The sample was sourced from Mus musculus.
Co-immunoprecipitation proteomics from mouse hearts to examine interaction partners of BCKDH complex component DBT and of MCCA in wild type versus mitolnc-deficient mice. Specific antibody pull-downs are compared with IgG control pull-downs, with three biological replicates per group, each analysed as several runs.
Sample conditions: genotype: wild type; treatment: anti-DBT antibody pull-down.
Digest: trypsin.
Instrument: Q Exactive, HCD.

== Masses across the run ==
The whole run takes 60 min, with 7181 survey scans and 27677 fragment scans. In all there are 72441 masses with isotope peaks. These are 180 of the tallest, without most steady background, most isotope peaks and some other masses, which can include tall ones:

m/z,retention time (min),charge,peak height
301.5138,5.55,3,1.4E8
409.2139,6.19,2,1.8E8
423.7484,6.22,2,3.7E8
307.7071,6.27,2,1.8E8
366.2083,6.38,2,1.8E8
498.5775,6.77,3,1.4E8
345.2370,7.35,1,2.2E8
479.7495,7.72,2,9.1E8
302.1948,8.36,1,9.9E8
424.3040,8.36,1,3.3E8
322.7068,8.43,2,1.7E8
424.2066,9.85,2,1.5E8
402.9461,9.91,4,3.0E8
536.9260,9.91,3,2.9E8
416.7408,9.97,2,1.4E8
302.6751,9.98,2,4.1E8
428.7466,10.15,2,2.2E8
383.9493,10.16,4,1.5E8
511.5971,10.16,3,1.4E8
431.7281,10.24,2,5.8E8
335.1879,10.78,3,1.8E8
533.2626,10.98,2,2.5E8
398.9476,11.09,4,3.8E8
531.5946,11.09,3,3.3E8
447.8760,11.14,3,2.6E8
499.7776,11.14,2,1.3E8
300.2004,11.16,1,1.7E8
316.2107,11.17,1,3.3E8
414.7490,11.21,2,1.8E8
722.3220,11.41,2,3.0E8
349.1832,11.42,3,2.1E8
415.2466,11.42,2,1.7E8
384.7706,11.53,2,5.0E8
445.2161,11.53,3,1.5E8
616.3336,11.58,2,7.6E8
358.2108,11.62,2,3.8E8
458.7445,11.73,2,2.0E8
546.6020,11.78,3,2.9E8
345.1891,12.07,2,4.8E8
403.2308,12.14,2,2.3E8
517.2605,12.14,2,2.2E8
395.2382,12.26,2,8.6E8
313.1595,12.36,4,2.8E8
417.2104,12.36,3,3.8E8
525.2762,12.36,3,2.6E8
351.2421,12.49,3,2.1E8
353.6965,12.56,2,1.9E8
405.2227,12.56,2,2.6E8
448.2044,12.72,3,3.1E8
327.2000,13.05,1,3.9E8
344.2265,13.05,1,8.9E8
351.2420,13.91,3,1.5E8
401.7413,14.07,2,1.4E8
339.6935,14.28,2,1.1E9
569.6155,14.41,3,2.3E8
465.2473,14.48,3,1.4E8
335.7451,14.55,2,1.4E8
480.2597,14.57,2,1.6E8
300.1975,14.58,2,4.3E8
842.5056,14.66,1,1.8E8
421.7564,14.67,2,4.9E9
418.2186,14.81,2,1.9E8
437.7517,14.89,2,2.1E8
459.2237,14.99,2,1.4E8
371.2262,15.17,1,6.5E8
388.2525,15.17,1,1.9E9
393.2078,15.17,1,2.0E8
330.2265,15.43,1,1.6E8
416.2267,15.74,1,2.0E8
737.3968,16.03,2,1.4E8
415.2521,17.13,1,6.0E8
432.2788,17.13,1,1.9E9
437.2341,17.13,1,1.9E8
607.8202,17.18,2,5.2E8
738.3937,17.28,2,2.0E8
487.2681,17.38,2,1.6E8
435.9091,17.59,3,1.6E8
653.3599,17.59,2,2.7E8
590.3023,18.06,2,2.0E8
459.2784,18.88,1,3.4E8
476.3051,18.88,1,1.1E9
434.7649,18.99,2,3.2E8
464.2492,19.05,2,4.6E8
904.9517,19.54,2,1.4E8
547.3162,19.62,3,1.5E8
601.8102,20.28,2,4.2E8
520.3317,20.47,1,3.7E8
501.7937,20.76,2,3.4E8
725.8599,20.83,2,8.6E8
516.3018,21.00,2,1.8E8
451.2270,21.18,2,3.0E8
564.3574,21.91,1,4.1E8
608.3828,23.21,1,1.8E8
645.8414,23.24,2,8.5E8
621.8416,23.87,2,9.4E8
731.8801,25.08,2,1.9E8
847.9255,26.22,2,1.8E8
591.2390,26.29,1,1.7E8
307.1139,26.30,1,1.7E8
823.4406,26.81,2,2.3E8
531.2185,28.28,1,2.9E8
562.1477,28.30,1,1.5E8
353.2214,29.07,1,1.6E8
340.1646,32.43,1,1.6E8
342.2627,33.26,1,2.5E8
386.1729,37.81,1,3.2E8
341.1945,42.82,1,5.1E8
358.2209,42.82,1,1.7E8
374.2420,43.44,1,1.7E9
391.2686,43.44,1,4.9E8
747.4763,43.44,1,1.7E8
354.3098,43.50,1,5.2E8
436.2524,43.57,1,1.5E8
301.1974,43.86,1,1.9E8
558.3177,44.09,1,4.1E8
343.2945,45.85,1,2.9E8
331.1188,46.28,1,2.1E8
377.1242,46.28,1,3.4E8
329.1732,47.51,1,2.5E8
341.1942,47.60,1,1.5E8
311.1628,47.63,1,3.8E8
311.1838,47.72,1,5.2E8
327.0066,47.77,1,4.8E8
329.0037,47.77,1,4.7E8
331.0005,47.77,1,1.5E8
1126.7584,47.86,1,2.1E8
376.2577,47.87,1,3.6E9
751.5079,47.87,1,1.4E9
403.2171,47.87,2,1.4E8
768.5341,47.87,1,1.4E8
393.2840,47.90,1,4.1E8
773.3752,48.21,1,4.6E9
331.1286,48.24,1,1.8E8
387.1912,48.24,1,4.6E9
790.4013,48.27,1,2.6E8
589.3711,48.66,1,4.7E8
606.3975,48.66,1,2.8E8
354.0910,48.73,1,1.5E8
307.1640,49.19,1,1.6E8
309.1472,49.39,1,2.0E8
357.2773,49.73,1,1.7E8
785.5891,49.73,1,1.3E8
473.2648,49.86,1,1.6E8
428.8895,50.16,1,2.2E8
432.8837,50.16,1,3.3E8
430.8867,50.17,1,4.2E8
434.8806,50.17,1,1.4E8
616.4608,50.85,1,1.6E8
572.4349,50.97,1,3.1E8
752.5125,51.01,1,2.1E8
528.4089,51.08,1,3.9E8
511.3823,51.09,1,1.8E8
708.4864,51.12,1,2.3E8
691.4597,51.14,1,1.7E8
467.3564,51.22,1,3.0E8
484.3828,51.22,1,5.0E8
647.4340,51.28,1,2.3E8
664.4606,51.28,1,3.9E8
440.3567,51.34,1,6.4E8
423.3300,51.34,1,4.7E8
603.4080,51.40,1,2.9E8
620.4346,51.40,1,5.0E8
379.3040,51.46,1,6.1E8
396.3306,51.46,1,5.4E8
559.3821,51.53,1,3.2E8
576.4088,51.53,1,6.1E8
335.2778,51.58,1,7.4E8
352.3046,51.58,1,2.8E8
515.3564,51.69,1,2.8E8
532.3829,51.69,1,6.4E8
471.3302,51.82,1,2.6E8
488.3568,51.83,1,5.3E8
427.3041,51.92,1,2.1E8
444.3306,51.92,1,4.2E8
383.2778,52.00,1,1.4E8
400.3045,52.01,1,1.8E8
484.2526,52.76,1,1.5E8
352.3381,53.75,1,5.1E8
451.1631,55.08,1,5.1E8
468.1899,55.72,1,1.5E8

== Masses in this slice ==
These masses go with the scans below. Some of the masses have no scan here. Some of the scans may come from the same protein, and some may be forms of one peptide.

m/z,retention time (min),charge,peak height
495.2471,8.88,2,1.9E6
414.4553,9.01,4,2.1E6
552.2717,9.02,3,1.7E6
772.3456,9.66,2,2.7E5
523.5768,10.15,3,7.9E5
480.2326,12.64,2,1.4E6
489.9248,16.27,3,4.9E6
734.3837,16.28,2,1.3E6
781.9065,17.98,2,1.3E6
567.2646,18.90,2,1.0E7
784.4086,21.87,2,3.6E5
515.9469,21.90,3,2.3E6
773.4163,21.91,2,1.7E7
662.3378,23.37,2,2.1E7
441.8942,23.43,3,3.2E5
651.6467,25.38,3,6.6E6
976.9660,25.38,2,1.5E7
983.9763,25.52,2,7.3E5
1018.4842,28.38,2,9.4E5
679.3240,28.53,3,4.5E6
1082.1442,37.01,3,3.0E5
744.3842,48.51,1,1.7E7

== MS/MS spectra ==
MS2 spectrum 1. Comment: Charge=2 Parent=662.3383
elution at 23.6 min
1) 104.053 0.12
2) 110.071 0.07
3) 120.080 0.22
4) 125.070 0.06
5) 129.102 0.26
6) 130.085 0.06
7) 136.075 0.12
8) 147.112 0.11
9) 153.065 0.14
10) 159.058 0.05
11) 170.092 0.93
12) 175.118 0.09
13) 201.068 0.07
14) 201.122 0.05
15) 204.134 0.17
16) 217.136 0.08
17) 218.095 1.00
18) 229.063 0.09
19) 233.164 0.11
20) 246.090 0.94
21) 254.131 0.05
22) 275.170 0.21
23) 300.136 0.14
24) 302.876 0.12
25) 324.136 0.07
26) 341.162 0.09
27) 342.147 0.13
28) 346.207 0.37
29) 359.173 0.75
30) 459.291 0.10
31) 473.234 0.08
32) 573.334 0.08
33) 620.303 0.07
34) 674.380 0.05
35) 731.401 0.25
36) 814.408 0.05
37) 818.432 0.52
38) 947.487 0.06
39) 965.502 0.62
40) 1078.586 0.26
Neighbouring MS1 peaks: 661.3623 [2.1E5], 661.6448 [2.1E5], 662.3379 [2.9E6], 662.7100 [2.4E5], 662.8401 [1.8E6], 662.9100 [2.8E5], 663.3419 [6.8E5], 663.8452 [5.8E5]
Peak assignments: 104.053 is imm M, 120.080 is imm F, 129.102 is y1-H2O, 130.085 is y1-NH3, 147.112 is y1, 204.134 is y2, 218.095 is a2, 229.063 is b2-NH3, 246.090 is b2, 275.170 is y3, 341.162 is b3-H2O, 342.147 is b3-NH3, 346.207 is y4, 359.173 is b3, 459.291 is y5, 573.334 is y6, 674.380 is y7, 731.401 is y8, 818.432 is y9, 947.487 is y10-H2O, 965.502 is y10, 1078.586 is y11
Matches:
1. NMLFSGTNIAAGK (near certain)
Protein: Sarcoplasmic/endoplasmic reticulum calcium ATPase 2 (Atp2a2, O55143) (or a close relative)

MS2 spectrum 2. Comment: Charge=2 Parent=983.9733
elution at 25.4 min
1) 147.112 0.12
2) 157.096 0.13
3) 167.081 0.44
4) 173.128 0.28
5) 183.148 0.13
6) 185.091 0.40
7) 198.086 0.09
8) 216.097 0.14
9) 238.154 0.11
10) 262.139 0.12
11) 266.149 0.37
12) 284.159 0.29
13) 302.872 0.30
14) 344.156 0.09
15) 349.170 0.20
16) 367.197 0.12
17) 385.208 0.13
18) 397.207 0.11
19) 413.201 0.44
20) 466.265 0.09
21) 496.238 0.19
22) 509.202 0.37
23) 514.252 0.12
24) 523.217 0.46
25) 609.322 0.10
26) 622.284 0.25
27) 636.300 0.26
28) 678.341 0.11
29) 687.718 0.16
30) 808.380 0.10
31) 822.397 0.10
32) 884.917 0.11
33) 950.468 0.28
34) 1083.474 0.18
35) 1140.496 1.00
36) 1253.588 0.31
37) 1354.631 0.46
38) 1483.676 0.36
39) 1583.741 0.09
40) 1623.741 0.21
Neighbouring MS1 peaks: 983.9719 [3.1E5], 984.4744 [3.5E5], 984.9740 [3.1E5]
Peak assignments: 147.112 is y1, 157.096 is internal-PS-CO, 167.081 is internal-PS-H2O, 173.128 is a2, 185.091 is internal-PS, 262.139 is y2, 266.149 is internal-PSV-H2O, 284.159 is internal-PSV, 349.170 is y3, 367.197 is b4-H2O, 385.208 is b4, 413.201 is internal-PSVE, 466.265 is b5-H2O, 509.202 is y4, 514.252 is internal-PSVET, 622.284 is y5, 808.380 is y7, 1083.474 is y9, 1140.496 is y10, 1253.588 is y11, 1354.631 is y12, 1483.676 is y13
Matches:
1. SLPSVETLGC(pam)TSVIC(cam)SDK (likely)
Protein: Sarcoplasmic/endoplasmic reticulum calcium ATPase 2 (Atp2a2, O55143) (or a close relative), if the peptide is right

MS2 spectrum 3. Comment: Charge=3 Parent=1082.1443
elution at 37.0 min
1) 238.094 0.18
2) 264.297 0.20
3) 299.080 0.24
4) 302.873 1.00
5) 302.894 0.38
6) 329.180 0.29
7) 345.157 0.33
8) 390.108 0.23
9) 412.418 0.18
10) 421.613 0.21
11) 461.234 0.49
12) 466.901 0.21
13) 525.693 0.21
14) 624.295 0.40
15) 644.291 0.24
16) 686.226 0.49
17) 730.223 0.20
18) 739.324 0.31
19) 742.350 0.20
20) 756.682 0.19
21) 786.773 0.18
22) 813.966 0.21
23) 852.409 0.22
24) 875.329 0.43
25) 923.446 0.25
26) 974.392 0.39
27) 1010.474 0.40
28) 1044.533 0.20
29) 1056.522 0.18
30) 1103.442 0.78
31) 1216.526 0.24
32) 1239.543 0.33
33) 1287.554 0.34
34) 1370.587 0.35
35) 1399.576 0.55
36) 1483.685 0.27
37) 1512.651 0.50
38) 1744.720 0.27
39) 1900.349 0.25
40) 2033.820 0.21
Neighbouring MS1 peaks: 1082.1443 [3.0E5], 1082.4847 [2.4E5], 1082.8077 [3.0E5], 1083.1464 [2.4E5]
Peak assignments: 329.180 is y3-H2O, 345.157 is internal-IC(cam)A, 390.108 is internal-C(cam)ND, 461.234 is y4, 624.295 is y5, 644.291 is b11++, 739.324 is y6, 742.350 is b13-H2O++, 852.409 is y7, 875.329 is b7, 923.446 is y8, 974.392 is b8, 1010.474 is y9, 1103.442 is b9, 1216.526 is b10, 1239.543 is y11, 1287.554 is b11, 1370.587 is b12-H2O, 1399.576 is y12, 1483.685 is b13-H2O, 1512.651 is y13
Matches:
1. C(cam)HQ(deam)YDGLVELATIC(cam)ALC(cam)NDSALDYNEAK (likely)
Protein: Sarcoplasmic/endoplasmic reticulum calcium ATPase 2 (Atp2a2, O55143), if the peptide is right

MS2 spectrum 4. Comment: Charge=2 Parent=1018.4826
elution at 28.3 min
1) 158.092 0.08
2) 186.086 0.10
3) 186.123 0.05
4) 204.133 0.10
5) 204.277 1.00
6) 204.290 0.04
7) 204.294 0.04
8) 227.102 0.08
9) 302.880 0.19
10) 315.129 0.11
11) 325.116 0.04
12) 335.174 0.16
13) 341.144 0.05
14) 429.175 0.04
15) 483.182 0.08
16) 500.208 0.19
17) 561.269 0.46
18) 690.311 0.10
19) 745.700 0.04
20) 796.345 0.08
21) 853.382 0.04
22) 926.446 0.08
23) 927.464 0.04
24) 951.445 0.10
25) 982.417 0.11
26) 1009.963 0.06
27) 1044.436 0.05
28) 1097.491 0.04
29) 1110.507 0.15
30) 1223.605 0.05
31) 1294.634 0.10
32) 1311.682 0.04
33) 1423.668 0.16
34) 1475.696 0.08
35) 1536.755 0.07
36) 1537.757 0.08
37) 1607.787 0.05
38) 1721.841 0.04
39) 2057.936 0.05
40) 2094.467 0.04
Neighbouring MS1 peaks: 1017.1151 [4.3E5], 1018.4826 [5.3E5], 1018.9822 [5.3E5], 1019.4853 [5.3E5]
Peak assignments: 158.092 is a2, 186.086 is b2, 186.123 is y2-H2O, 204.133 is y2, 227.102 is internal-EP, 315.129 is b3, 335.174 is y3, 429.175 is b4, 483.182 is b5-NH3, 500.208 is b5, 561.269 is y5, 690.311 is y6, 796.345 is b8-NH3, 853.382 is y7, 926.446 is b9, 982.417 is y8, 1009.963 is p-NH3++, 1110.507 is y9, 1223.605 is y10, 1294.634 is y11, 1423.668 is y12, 1475.696 is b13, 1536.755 is y13, 1537.757 is y13 isotope, 1607.787 is y14, 1721.841 is y15
Matches:
1. NAENAIEALKEYEPEMGK (near certain)
Protein: Sarcoplasmic/endoplasmic reticulum calcium ATPase 2 (Atp2a2, O55143) (or a close relative)

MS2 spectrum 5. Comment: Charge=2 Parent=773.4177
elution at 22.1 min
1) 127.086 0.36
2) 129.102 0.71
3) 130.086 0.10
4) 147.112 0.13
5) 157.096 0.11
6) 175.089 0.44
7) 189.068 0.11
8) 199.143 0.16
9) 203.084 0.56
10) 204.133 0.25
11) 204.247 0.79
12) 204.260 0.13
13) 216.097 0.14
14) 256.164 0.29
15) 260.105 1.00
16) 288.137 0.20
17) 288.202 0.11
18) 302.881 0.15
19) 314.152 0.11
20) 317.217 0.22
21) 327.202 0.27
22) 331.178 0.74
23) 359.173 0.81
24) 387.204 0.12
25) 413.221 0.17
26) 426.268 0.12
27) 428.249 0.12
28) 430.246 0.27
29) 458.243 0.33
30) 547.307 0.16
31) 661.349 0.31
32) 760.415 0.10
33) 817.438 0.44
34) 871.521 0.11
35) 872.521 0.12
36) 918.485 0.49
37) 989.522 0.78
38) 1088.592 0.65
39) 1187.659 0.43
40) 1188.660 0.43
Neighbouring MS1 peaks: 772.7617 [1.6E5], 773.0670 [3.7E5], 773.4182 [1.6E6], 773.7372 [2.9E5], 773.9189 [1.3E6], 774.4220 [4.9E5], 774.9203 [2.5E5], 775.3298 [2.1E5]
Peak assignments: 129.102 is y1-H2O, 130.086 is y1-NH3, 147.112 is y1, 157.096 is internal-GV, 175.089 is a2, 189.068 is internal-MG, 199.143 is internal-VV, 203.084 is b2, 204.133 is y2, 216.097 is internal-NT, 256.164 is internal-GVV, 260.105 is b3, 288.137 is internal-MGV, 317.217 is y3, 331.178 is a4, 359.173 is b4, 387.204 is internal-MGVV, 428.249 is y4-H2O, 430.246 is a5, 458.243 is b5, 547.307 is y5, 661.349 is y6, 760.415 is y7, 817.438 is y8, 918.485 is y9, 989.522 is y10, 1088.592 is y11, 1187.659 is y12, 1188.660 is y12 isotope
Matches:
1. AMGVVVATGVNTEIGK (near certain)
Protein: Sarcoplasmic/endoplasmic reticulum calcium ATPase 2 (Atp2a2, O55143)

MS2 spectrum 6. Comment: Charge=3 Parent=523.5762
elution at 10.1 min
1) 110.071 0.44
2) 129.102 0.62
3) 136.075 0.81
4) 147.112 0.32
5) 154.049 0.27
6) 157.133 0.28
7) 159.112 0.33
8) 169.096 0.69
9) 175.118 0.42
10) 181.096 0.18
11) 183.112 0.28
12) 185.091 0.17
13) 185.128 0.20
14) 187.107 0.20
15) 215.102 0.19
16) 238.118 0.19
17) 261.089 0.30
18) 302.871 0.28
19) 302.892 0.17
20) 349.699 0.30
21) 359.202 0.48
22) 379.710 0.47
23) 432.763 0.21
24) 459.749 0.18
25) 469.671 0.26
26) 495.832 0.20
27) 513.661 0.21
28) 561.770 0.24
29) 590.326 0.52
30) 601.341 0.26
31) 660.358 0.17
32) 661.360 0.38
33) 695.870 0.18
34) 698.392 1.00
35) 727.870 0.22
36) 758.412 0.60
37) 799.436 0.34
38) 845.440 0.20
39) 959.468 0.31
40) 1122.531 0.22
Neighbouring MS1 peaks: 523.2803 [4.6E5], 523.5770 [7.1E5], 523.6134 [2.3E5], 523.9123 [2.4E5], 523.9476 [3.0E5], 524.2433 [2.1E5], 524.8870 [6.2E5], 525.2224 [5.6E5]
Peak assignments: 136.075 is imm Y, 175.118 is y1, 261.089 is b2, 349.699 is y6++, 359.202 is y3, 561.770 is y9++, 601.341 is y5, 698.392 is y6, 799.436 is y7, 959.468 is y8, 1122.531 is y9
Matches:
1. (ac)-SMSVYC(cam)TPNKPSR (likely)
Protein: Sarcoplasmic/endoplasmic reticulum calcium ATPase 2 (Atp2a2, O55143), if the peptide is right

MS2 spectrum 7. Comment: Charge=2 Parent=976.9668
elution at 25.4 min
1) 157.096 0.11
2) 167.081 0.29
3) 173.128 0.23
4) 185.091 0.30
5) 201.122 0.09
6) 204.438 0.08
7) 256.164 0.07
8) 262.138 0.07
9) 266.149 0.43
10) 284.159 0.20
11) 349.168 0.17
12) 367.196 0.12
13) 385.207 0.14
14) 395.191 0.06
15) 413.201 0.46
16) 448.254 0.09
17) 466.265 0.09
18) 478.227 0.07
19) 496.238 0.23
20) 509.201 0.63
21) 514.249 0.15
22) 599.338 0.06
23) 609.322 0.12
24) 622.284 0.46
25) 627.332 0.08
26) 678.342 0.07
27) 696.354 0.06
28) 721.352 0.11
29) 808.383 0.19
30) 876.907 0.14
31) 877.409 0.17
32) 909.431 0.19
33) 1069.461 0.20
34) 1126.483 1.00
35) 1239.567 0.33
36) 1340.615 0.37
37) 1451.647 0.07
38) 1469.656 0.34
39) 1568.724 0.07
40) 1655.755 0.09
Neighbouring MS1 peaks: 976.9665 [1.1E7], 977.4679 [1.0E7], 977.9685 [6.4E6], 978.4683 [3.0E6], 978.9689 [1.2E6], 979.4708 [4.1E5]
Peak assignments: 157.096 is internal-PS-CO, 167.081 is internal-PS-H2O, 173.128 is a2, 185.091 is internal-PS, 201.122 is b2, 262.138 is y2, 266.149 is internal-PSV-H2O, 284.159 is internal-PSV, 349.168 is y3, 367.196 is b4-H2O, 385.207 is b4, 413.201 is internal-PSVE, 466.265 is b5-H2O, 509.201 is y4, 514.249 is internal-PSVET, 622.284 is y5, 627.332 is internal-PSVETL, 696.354 is b7-H2O, 721.352 is y6, 808.383 is y7, 876.907 is y16++, 877.409 is y16++ isotope, 909.431 is y8, 1069.461 is y9, 1126.483 is y10, 1239.567 is y11, 1340.615 is y12, 1451.647 is y13-H2O, 1469.656 is y13, 1568.724 is y14, 1655.755 is y15
Matches:
1. SLPSVETLGC(cam)TSVIC(cam)SDK (near certain)
Protein: Sarcoplasmic/endoplasmic reticulum calcium ATPase 2 (Atp2a2, O55143) (or a close relative)

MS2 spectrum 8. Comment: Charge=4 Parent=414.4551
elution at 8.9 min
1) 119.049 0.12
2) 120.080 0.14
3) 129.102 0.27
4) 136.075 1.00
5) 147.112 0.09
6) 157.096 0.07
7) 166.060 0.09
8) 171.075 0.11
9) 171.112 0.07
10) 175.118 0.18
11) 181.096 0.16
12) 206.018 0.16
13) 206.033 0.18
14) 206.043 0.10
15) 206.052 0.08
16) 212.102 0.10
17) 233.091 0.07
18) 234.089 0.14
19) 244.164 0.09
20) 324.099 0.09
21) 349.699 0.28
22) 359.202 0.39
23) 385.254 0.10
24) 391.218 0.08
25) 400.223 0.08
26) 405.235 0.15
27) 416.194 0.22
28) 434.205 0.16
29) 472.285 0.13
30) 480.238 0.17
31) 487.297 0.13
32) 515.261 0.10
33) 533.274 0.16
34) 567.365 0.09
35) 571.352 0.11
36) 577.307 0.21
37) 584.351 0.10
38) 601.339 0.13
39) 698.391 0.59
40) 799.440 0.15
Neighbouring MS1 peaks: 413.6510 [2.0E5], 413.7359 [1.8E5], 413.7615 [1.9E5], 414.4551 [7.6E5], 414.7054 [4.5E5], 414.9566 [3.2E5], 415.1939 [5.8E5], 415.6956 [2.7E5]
Peak assignments: 136.075 is imm Y, 175.118 is y1, 212.102 is internal-PN, 324.099 is internal-YC(cam), 349.699 is y6++, 359.202 is y3, 391.218 is y7-H2O++, 400.223 is y7++, 416.194 is b4-H2O, 434.205 is b4, 480.238 is y8++, 487.297 is y4, 515.261 is b5-H2O, 533.274 is b5, 601.339 is y5, 698.391 is y6, 799.440 is y7
Matches:
1. KSMSVYC(cam)TPNKPSR (near certain)
Protein: Sarcoplasmic/endoplasmic reticulum calcium ATPase 2 (Atp2a2, O55143)

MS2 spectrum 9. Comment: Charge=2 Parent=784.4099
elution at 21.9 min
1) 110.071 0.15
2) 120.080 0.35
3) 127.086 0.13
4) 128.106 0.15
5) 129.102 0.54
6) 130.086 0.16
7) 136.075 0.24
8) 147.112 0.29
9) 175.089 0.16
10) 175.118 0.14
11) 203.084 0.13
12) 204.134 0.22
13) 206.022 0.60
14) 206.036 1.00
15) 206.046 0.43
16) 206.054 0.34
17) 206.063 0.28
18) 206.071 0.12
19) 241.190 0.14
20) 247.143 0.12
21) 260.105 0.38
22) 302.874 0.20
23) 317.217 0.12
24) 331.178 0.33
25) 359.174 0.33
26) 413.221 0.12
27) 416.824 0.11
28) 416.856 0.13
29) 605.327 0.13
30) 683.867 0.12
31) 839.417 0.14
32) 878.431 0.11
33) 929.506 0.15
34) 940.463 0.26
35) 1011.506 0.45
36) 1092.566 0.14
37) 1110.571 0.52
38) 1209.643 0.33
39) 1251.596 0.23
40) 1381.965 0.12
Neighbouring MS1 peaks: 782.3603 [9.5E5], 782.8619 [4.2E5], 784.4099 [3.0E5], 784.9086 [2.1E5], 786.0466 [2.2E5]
Compared with scan 5, the neutral mass is about 21.98 Da heavier. The peaks in common include scan 5's b2, b3, b4, y1, y2 and y3. Shifted by that mass: scan 5's y8 to 839.417, y9 to 940.463, y10 to 1011.506, y11 to 1110.571, y12 to 1209.643.
Peak assignments: 129.102 is y1-H2O, 130.086 is y1-NH3, 147.112 is y1, 175.089 is a2, 203.084 is b2, 204.134 is y2, 260.105 is b3, 317.217 is y3, 331.178 is a4, 359.174 is b4, 605.327 is y12++, 839.417 is y8, 940.463 is y9, 1011.506 is y10, 1092.566 is y11-H2O, 1110.571 is y11, 1209.643 is y12, 1251.596 is b13
Matches:
1. AMGVVVATGVNTEIGK with a sodium ion in place of a proton (+21.982 Da) (unlocalised) (very likely)
Protein: Sarcoplasmic/endoplasmic reticulum calcium ATPase 2 (Atp2a2, O55143)

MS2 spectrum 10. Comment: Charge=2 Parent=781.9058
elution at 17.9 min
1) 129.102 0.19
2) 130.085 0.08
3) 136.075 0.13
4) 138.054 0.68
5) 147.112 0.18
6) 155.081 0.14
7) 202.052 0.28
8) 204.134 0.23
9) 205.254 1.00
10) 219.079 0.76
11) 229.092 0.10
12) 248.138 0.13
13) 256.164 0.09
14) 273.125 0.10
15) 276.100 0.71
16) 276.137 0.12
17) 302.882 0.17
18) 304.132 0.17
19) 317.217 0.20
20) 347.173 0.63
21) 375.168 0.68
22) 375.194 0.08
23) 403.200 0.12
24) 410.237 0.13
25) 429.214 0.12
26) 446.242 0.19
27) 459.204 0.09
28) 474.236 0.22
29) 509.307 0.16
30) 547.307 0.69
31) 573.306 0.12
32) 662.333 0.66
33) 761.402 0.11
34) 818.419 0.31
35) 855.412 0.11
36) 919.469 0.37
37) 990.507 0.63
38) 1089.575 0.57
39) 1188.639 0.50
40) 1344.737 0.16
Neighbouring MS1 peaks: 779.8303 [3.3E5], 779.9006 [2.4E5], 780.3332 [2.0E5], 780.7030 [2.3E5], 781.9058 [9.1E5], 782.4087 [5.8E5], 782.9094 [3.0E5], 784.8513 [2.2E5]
Compared with scan 5, this peptide measures about 16.98 Da heavier. The peaks in common include scan 5's y1, y2, y3 and y5.
Peak assignments: 129.102 is y1-H2O, 130.085 is y1-NH3, 147.112 is y1, 155.081 is b2-CH4SO, 204.134 is y2, 219.079 is b2, 256.164 is internal-GVV, 276.100 is b3, 304.132 is internal-M(ox)GV, 317.217 is y3, 347.173 is a4, 375.168 is b4, 403.200 is internal-M(ox)GVV, 410.237 is b5-CH4SO, 446.242 is a5, 459.204 is internal-N(deam)TEI, 474.236 is b5, 509.307 is b6-CH4SO, 547.307 is y5, 573.306 is b6, 662.333 is y6, 761.402 is y7, 818.419 is y8, 919.469 is y9, 990.507 is y10, 1089.575 is y11, 1188.639 is y12, 1344.737 is y14
Matches:
1. AM(ox)GVVVATGVN(deam)TEIGK (near certain)
Protein: Sarcoplasmic/endoplasmic reticulum calcium ATPase 2 (Atp2a2, O55143)

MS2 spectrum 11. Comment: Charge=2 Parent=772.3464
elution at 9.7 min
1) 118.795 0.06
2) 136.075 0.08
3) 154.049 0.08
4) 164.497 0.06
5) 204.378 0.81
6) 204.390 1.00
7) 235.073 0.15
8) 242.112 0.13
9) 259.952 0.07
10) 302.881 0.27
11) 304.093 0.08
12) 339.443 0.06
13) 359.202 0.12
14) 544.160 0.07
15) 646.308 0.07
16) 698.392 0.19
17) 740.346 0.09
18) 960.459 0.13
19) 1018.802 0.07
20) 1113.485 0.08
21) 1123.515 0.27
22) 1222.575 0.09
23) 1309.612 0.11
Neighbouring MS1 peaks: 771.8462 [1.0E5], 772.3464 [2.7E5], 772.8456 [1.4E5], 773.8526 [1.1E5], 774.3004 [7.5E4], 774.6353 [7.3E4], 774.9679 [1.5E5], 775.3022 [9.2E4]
Peak assignments: none made
Matches: no reliable match

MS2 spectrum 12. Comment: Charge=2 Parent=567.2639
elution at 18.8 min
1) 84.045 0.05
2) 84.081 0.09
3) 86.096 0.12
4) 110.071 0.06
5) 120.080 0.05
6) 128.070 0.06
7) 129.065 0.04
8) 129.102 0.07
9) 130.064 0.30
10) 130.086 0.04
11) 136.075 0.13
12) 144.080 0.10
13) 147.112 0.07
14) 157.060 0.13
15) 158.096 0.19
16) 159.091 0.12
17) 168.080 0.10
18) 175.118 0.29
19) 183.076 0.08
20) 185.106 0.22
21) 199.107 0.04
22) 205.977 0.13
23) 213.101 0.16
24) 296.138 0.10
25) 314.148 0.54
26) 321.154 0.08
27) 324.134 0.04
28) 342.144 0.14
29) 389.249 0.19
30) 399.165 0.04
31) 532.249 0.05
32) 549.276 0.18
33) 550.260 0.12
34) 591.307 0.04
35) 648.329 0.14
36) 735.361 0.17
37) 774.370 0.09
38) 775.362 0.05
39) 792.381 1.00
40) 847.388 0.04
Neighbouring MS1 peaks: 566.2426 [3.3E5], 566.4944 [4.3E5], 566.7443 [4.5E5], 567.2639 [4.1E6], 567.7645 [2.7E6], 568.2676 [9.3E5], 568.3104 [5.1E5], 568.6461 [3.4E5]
Peak assignments: 84.045 is imm E-H2O, 86.096 is imm L/I, 128.070 is a1, 159.091 is imm W, 175.118 is y1, 314.148 is a2, 324.134 is b2-H2O, 342.144 is b2, 389.249 is y3, 399.165 is b3, 591.307 is y5, 648.329 is y6, 735.361 is y7, 774.370 is y8-H2O, 775.362 is y8-NH3, 792.381 is y8
Matches:
1. (+26)-EWGSGSDTLR (very likely)
Protein: Sarcoplasmic/endoplasmic reticulum calcium ATPase 2 (Atp2a2, O55143)

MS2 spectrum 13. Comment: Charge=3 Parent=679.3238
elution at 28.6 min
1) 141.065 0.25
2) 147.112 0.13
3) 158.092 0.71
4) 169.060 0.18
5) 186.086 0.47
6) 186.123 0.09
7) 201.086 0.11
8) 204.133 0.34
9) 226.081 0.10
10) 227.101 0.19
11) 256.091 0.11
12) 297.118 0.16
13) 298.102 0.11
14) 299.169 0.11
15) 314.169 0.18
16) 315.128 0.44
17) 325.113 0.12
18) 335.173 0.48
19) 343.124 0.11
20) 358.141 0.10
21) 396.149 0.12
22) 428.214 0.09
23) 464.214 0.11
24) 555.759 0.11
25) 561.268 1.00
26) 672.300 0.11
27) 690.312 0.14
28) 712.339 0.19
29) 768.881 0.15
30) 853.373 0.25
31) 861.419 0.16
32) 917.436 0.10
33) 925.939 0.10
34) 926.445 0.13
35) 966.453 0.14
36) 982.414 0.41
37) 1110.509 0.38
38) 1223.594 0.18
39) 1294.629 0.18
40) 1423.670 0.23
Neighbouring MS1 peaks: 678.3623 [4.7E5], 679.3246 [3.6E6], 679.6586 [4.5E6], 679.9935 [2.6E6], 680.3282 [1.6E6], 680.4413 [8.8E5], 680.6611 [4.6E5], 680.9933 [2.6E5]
Same neutral mass as scan 4, in a different charge state and at about the same time. Recurring here: scan 4's y5, y6, y7, y8, y9, y10, y11 and y12.
Peak assignments: 147.112 is y1, 158.092 is a2, 169.060 is b2-NH3, 186.086 is b2, 186.123 is y2-H2O, 201.086 is internal-AE, 204.133 is y2, 227.101 is internal-EP, 297.118 is b3-H2O, 298.102 is b3-NH3, 299.169 is internal-NAI, 314.169 is internal-AIE, 315.128 is b3, 335.173 is y3, 358.141 is internal-PEM, 428.214 is internal-ENAI, 464.214 is y4, 555.759 is y9++, 561.268 is y5, 672.300 is y6-H2O, 690.312 is y6, 712.339 is y12++, 768.881 is y13++, 853.373 is y7, 861.419 is y15++, 917.436 is y16-NH3++, 925.939 is y16++, 926.445 is b9, 982.414 is y8, 1110.509 is y9, 1223.594 is y10, 1294.629 is y11, 1423.670 is y12
Matches:
1. NAENAIEALKEYEPEMGK (near certain)
Protein: Sarcoplasmic/endoplasmic reticulum calcium ATPase 2 (Atp2a2, O55143) (or a close relative)

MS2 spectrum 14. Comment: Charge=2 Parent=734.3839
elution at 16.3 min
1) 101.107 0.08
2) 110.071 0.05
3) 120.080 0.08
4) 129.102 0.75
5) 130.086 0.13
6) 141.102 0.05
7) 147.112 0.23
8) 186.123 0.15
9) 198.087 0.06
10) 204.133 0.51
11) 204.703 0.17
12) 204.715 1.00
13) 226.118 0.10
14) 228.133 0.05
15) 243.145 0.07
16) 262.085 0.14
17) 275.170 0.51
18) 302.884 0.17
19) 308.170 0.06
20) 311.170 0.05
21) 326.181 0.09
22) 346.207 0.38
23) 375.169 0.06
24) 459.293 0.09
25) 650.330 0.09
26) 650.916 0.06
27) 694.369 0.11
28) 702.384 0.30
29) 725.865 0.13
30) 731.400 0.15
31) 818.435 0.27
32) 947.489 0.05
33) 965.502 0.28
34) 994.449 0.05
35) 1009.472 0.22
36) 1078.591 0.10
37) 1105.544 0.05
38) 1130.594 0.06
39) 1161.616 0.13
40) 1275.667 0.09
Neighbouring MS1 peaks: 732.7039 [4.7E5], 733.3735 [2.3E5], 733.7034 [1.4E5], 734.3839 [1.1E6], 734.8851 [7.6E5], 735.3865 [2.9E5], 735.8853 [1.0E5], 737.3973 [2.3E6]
Compared with scan 1, the neutral mass is about 144.09 Da heavier. The peaks in common include that scan's y2, y3, y4, y5, y8, y9, y10 and y11.
Peak assignments: 101.107 is a1, 120.080 is imm F, 129.102 is y1-H2O, 130.086 is y1-NH3, 147.112 is y1, 186.123 is y2-H2O, 204.133 is y2, 226.118 is b2-NH3, 228.133 is internal-NI, 243.145 is b2, 262.085 is internal-NM(ox), 275.170 is y3, 326.181 is b3-CH4SO, 346.207 is y4, 375.169 is internal-NM(ox)L, 459.293 is y5, 650.330 is b5, 702.384 is p-CH4SO++, 725.865 is p-NH3++, 731.400 is y8, 818.435 is y9, 947.489 is y10-H2O, 965.502 is y10, 1009.472 is b9, 1078.591 is y11, 1161.616 is y12-CH4SO, 1275.667 is y13-CH4SO
Matches:
1. KNM(ox)LFSGTNIAAGK (near certain)
Protein: Sarcoplasmic/endoplasmic reticulum calcium ATPase 2 (Atp2a2, O55143) (or a close relative)

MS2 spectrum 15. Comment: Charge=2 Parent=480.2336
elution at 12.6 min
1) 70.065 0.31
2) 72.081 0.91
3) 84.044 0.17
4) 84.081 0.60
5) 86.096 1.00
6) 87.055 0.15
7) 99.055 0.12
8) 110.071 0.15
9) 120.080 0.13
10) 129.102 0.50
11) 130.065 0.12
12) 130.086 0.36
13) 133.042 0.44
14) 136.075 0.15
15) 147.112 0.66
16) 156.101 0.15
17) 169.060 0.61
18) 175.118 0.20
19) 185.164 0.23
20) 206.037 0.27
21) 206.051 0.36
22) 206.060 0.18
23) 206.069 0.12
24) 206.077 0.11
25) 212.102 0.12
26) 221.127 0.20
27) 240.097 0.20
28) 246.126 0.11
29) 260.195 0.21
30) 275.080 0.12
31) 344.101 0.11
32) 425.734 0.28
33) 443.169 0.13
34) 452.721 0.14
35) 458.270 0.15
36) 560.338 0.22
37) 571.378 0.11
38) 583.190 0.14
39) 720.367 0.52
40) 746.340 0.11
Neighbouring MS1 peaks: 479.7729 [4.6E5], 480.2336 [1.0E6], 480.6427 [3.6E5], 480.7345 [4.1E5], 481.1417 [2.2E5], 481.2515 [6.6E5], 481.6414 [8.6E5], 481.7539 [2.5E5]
Peak assignments: 72.081 is imm V, 84.081 is imm K-NH3, 86.096 is imm L/I, 87.055 is imm N, 129.102 is y1-H2O, 130.086 is y1-NH3, 133.042 is imm C(cam), 147.112 is y1, 169.060 is b2, 212.102 is a3, 240.097 is b3, 260.195 is y2, 275.080 is internal-C(cam)N, 560.338 is y5, 583.190 is b6-H2O, 720.367 is y6
Matches:
1. AN(-nh3)AC(cam)NSVIK (likely)
Protein: Sarcoplasmic/endoplasmic reticulum calcium ATPase 2 (Atp2a2, O55143), if the peptide is right

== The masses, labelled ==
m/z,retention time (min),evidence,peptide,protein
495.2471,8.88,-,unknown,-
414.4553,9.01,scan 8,KSMSVYC(cam)TPNKPSR,Atp2a2
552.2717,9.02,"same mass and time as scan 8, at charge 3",KSMSVYC(cam)TPNKPSR,Atp2a2
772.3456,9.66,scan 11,unknown,-
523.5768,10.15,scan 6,(ac)-SMSVYC(cam)TPNKPSR (uncertain),"Atp2a2, if the peptide is right"
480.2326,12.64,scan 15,AN(-nh3)AC(cam)NSVIK (uncertain),"Atp2a2, if the peptide is right"
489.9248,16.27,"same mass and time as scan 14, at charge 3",KNM(ox)LFSGTNIAAGK,Atp2a2 (or a close relative)
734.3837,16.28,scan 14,KNM(ox)LFSGTNIAAGK,Atp2a2 (or a close relative)
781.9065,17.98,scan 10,AM(ox)GVVVATGVN(deam)TEIGK,Atp2a2
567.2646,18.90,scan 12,(+26)-EWGSGSDTLR,Atp2a2
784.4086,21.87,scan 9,AMGVVVATGVNTEIGK + a sodium ion in place of a proton (+21.982 Da) (site open),Atp2a2
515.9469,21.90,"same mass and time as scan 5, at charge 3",AMGVVVATGVNTEIGK,Atp2a2
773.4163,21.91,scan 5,AMGVVVATGVNTEIGK,Atp2a2
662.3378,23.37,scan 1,NMLFSGTNIAAGK,Atp2a2 (or a close relative)
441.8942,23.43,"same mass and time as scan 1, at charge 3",NMLFSGTNIAAGK,Atp2a2 (or a close relative)
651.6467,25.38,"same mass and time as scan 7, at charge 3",SLPSVETLGC(cam)TSVIC(cam)SDK,Atp2a2 (or a close relative)
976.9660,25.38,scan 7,SLPSVETLGC(cam)TSVIC(cam)SDK,Atp2a2 (or a close relative)
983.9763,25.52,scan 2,SLPSVETLGC(pam)TSVIC(cam)SDK (uncertain),"Atp2a2 (or a close relative), if the peptide is right"
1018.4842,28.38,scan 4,NAENAIEALKEYEPEMGK,Atp2a2 (or a close relative)
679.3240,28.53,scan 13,NAENAIEALKEYEPEMGK,Atp2a2 (or a close relative)
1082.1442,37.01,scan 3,C(cam)HQ(deam)YDGLVELATIC(cam)ALC(cam)NDSALDYNEAK (uncertain),"Atp2a2, if the peptide is right"
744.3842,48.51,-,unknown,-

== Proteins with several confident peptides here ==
- Scans 1, 4, 5, 7, 8, 9, 10, 12, 13 and 14: 7 peptides of Sarcoplasmic/endoplasmic reticulum calcium ATPase 2 (Atp2a2, O55143). These scans cover residues 111-128, 205-234, 335-352, 492-505 and 550-559 of its 1044 residues. 4 of the peptides could also come from a close relative. Scans 2, 3, 6 and 15 may belong here too.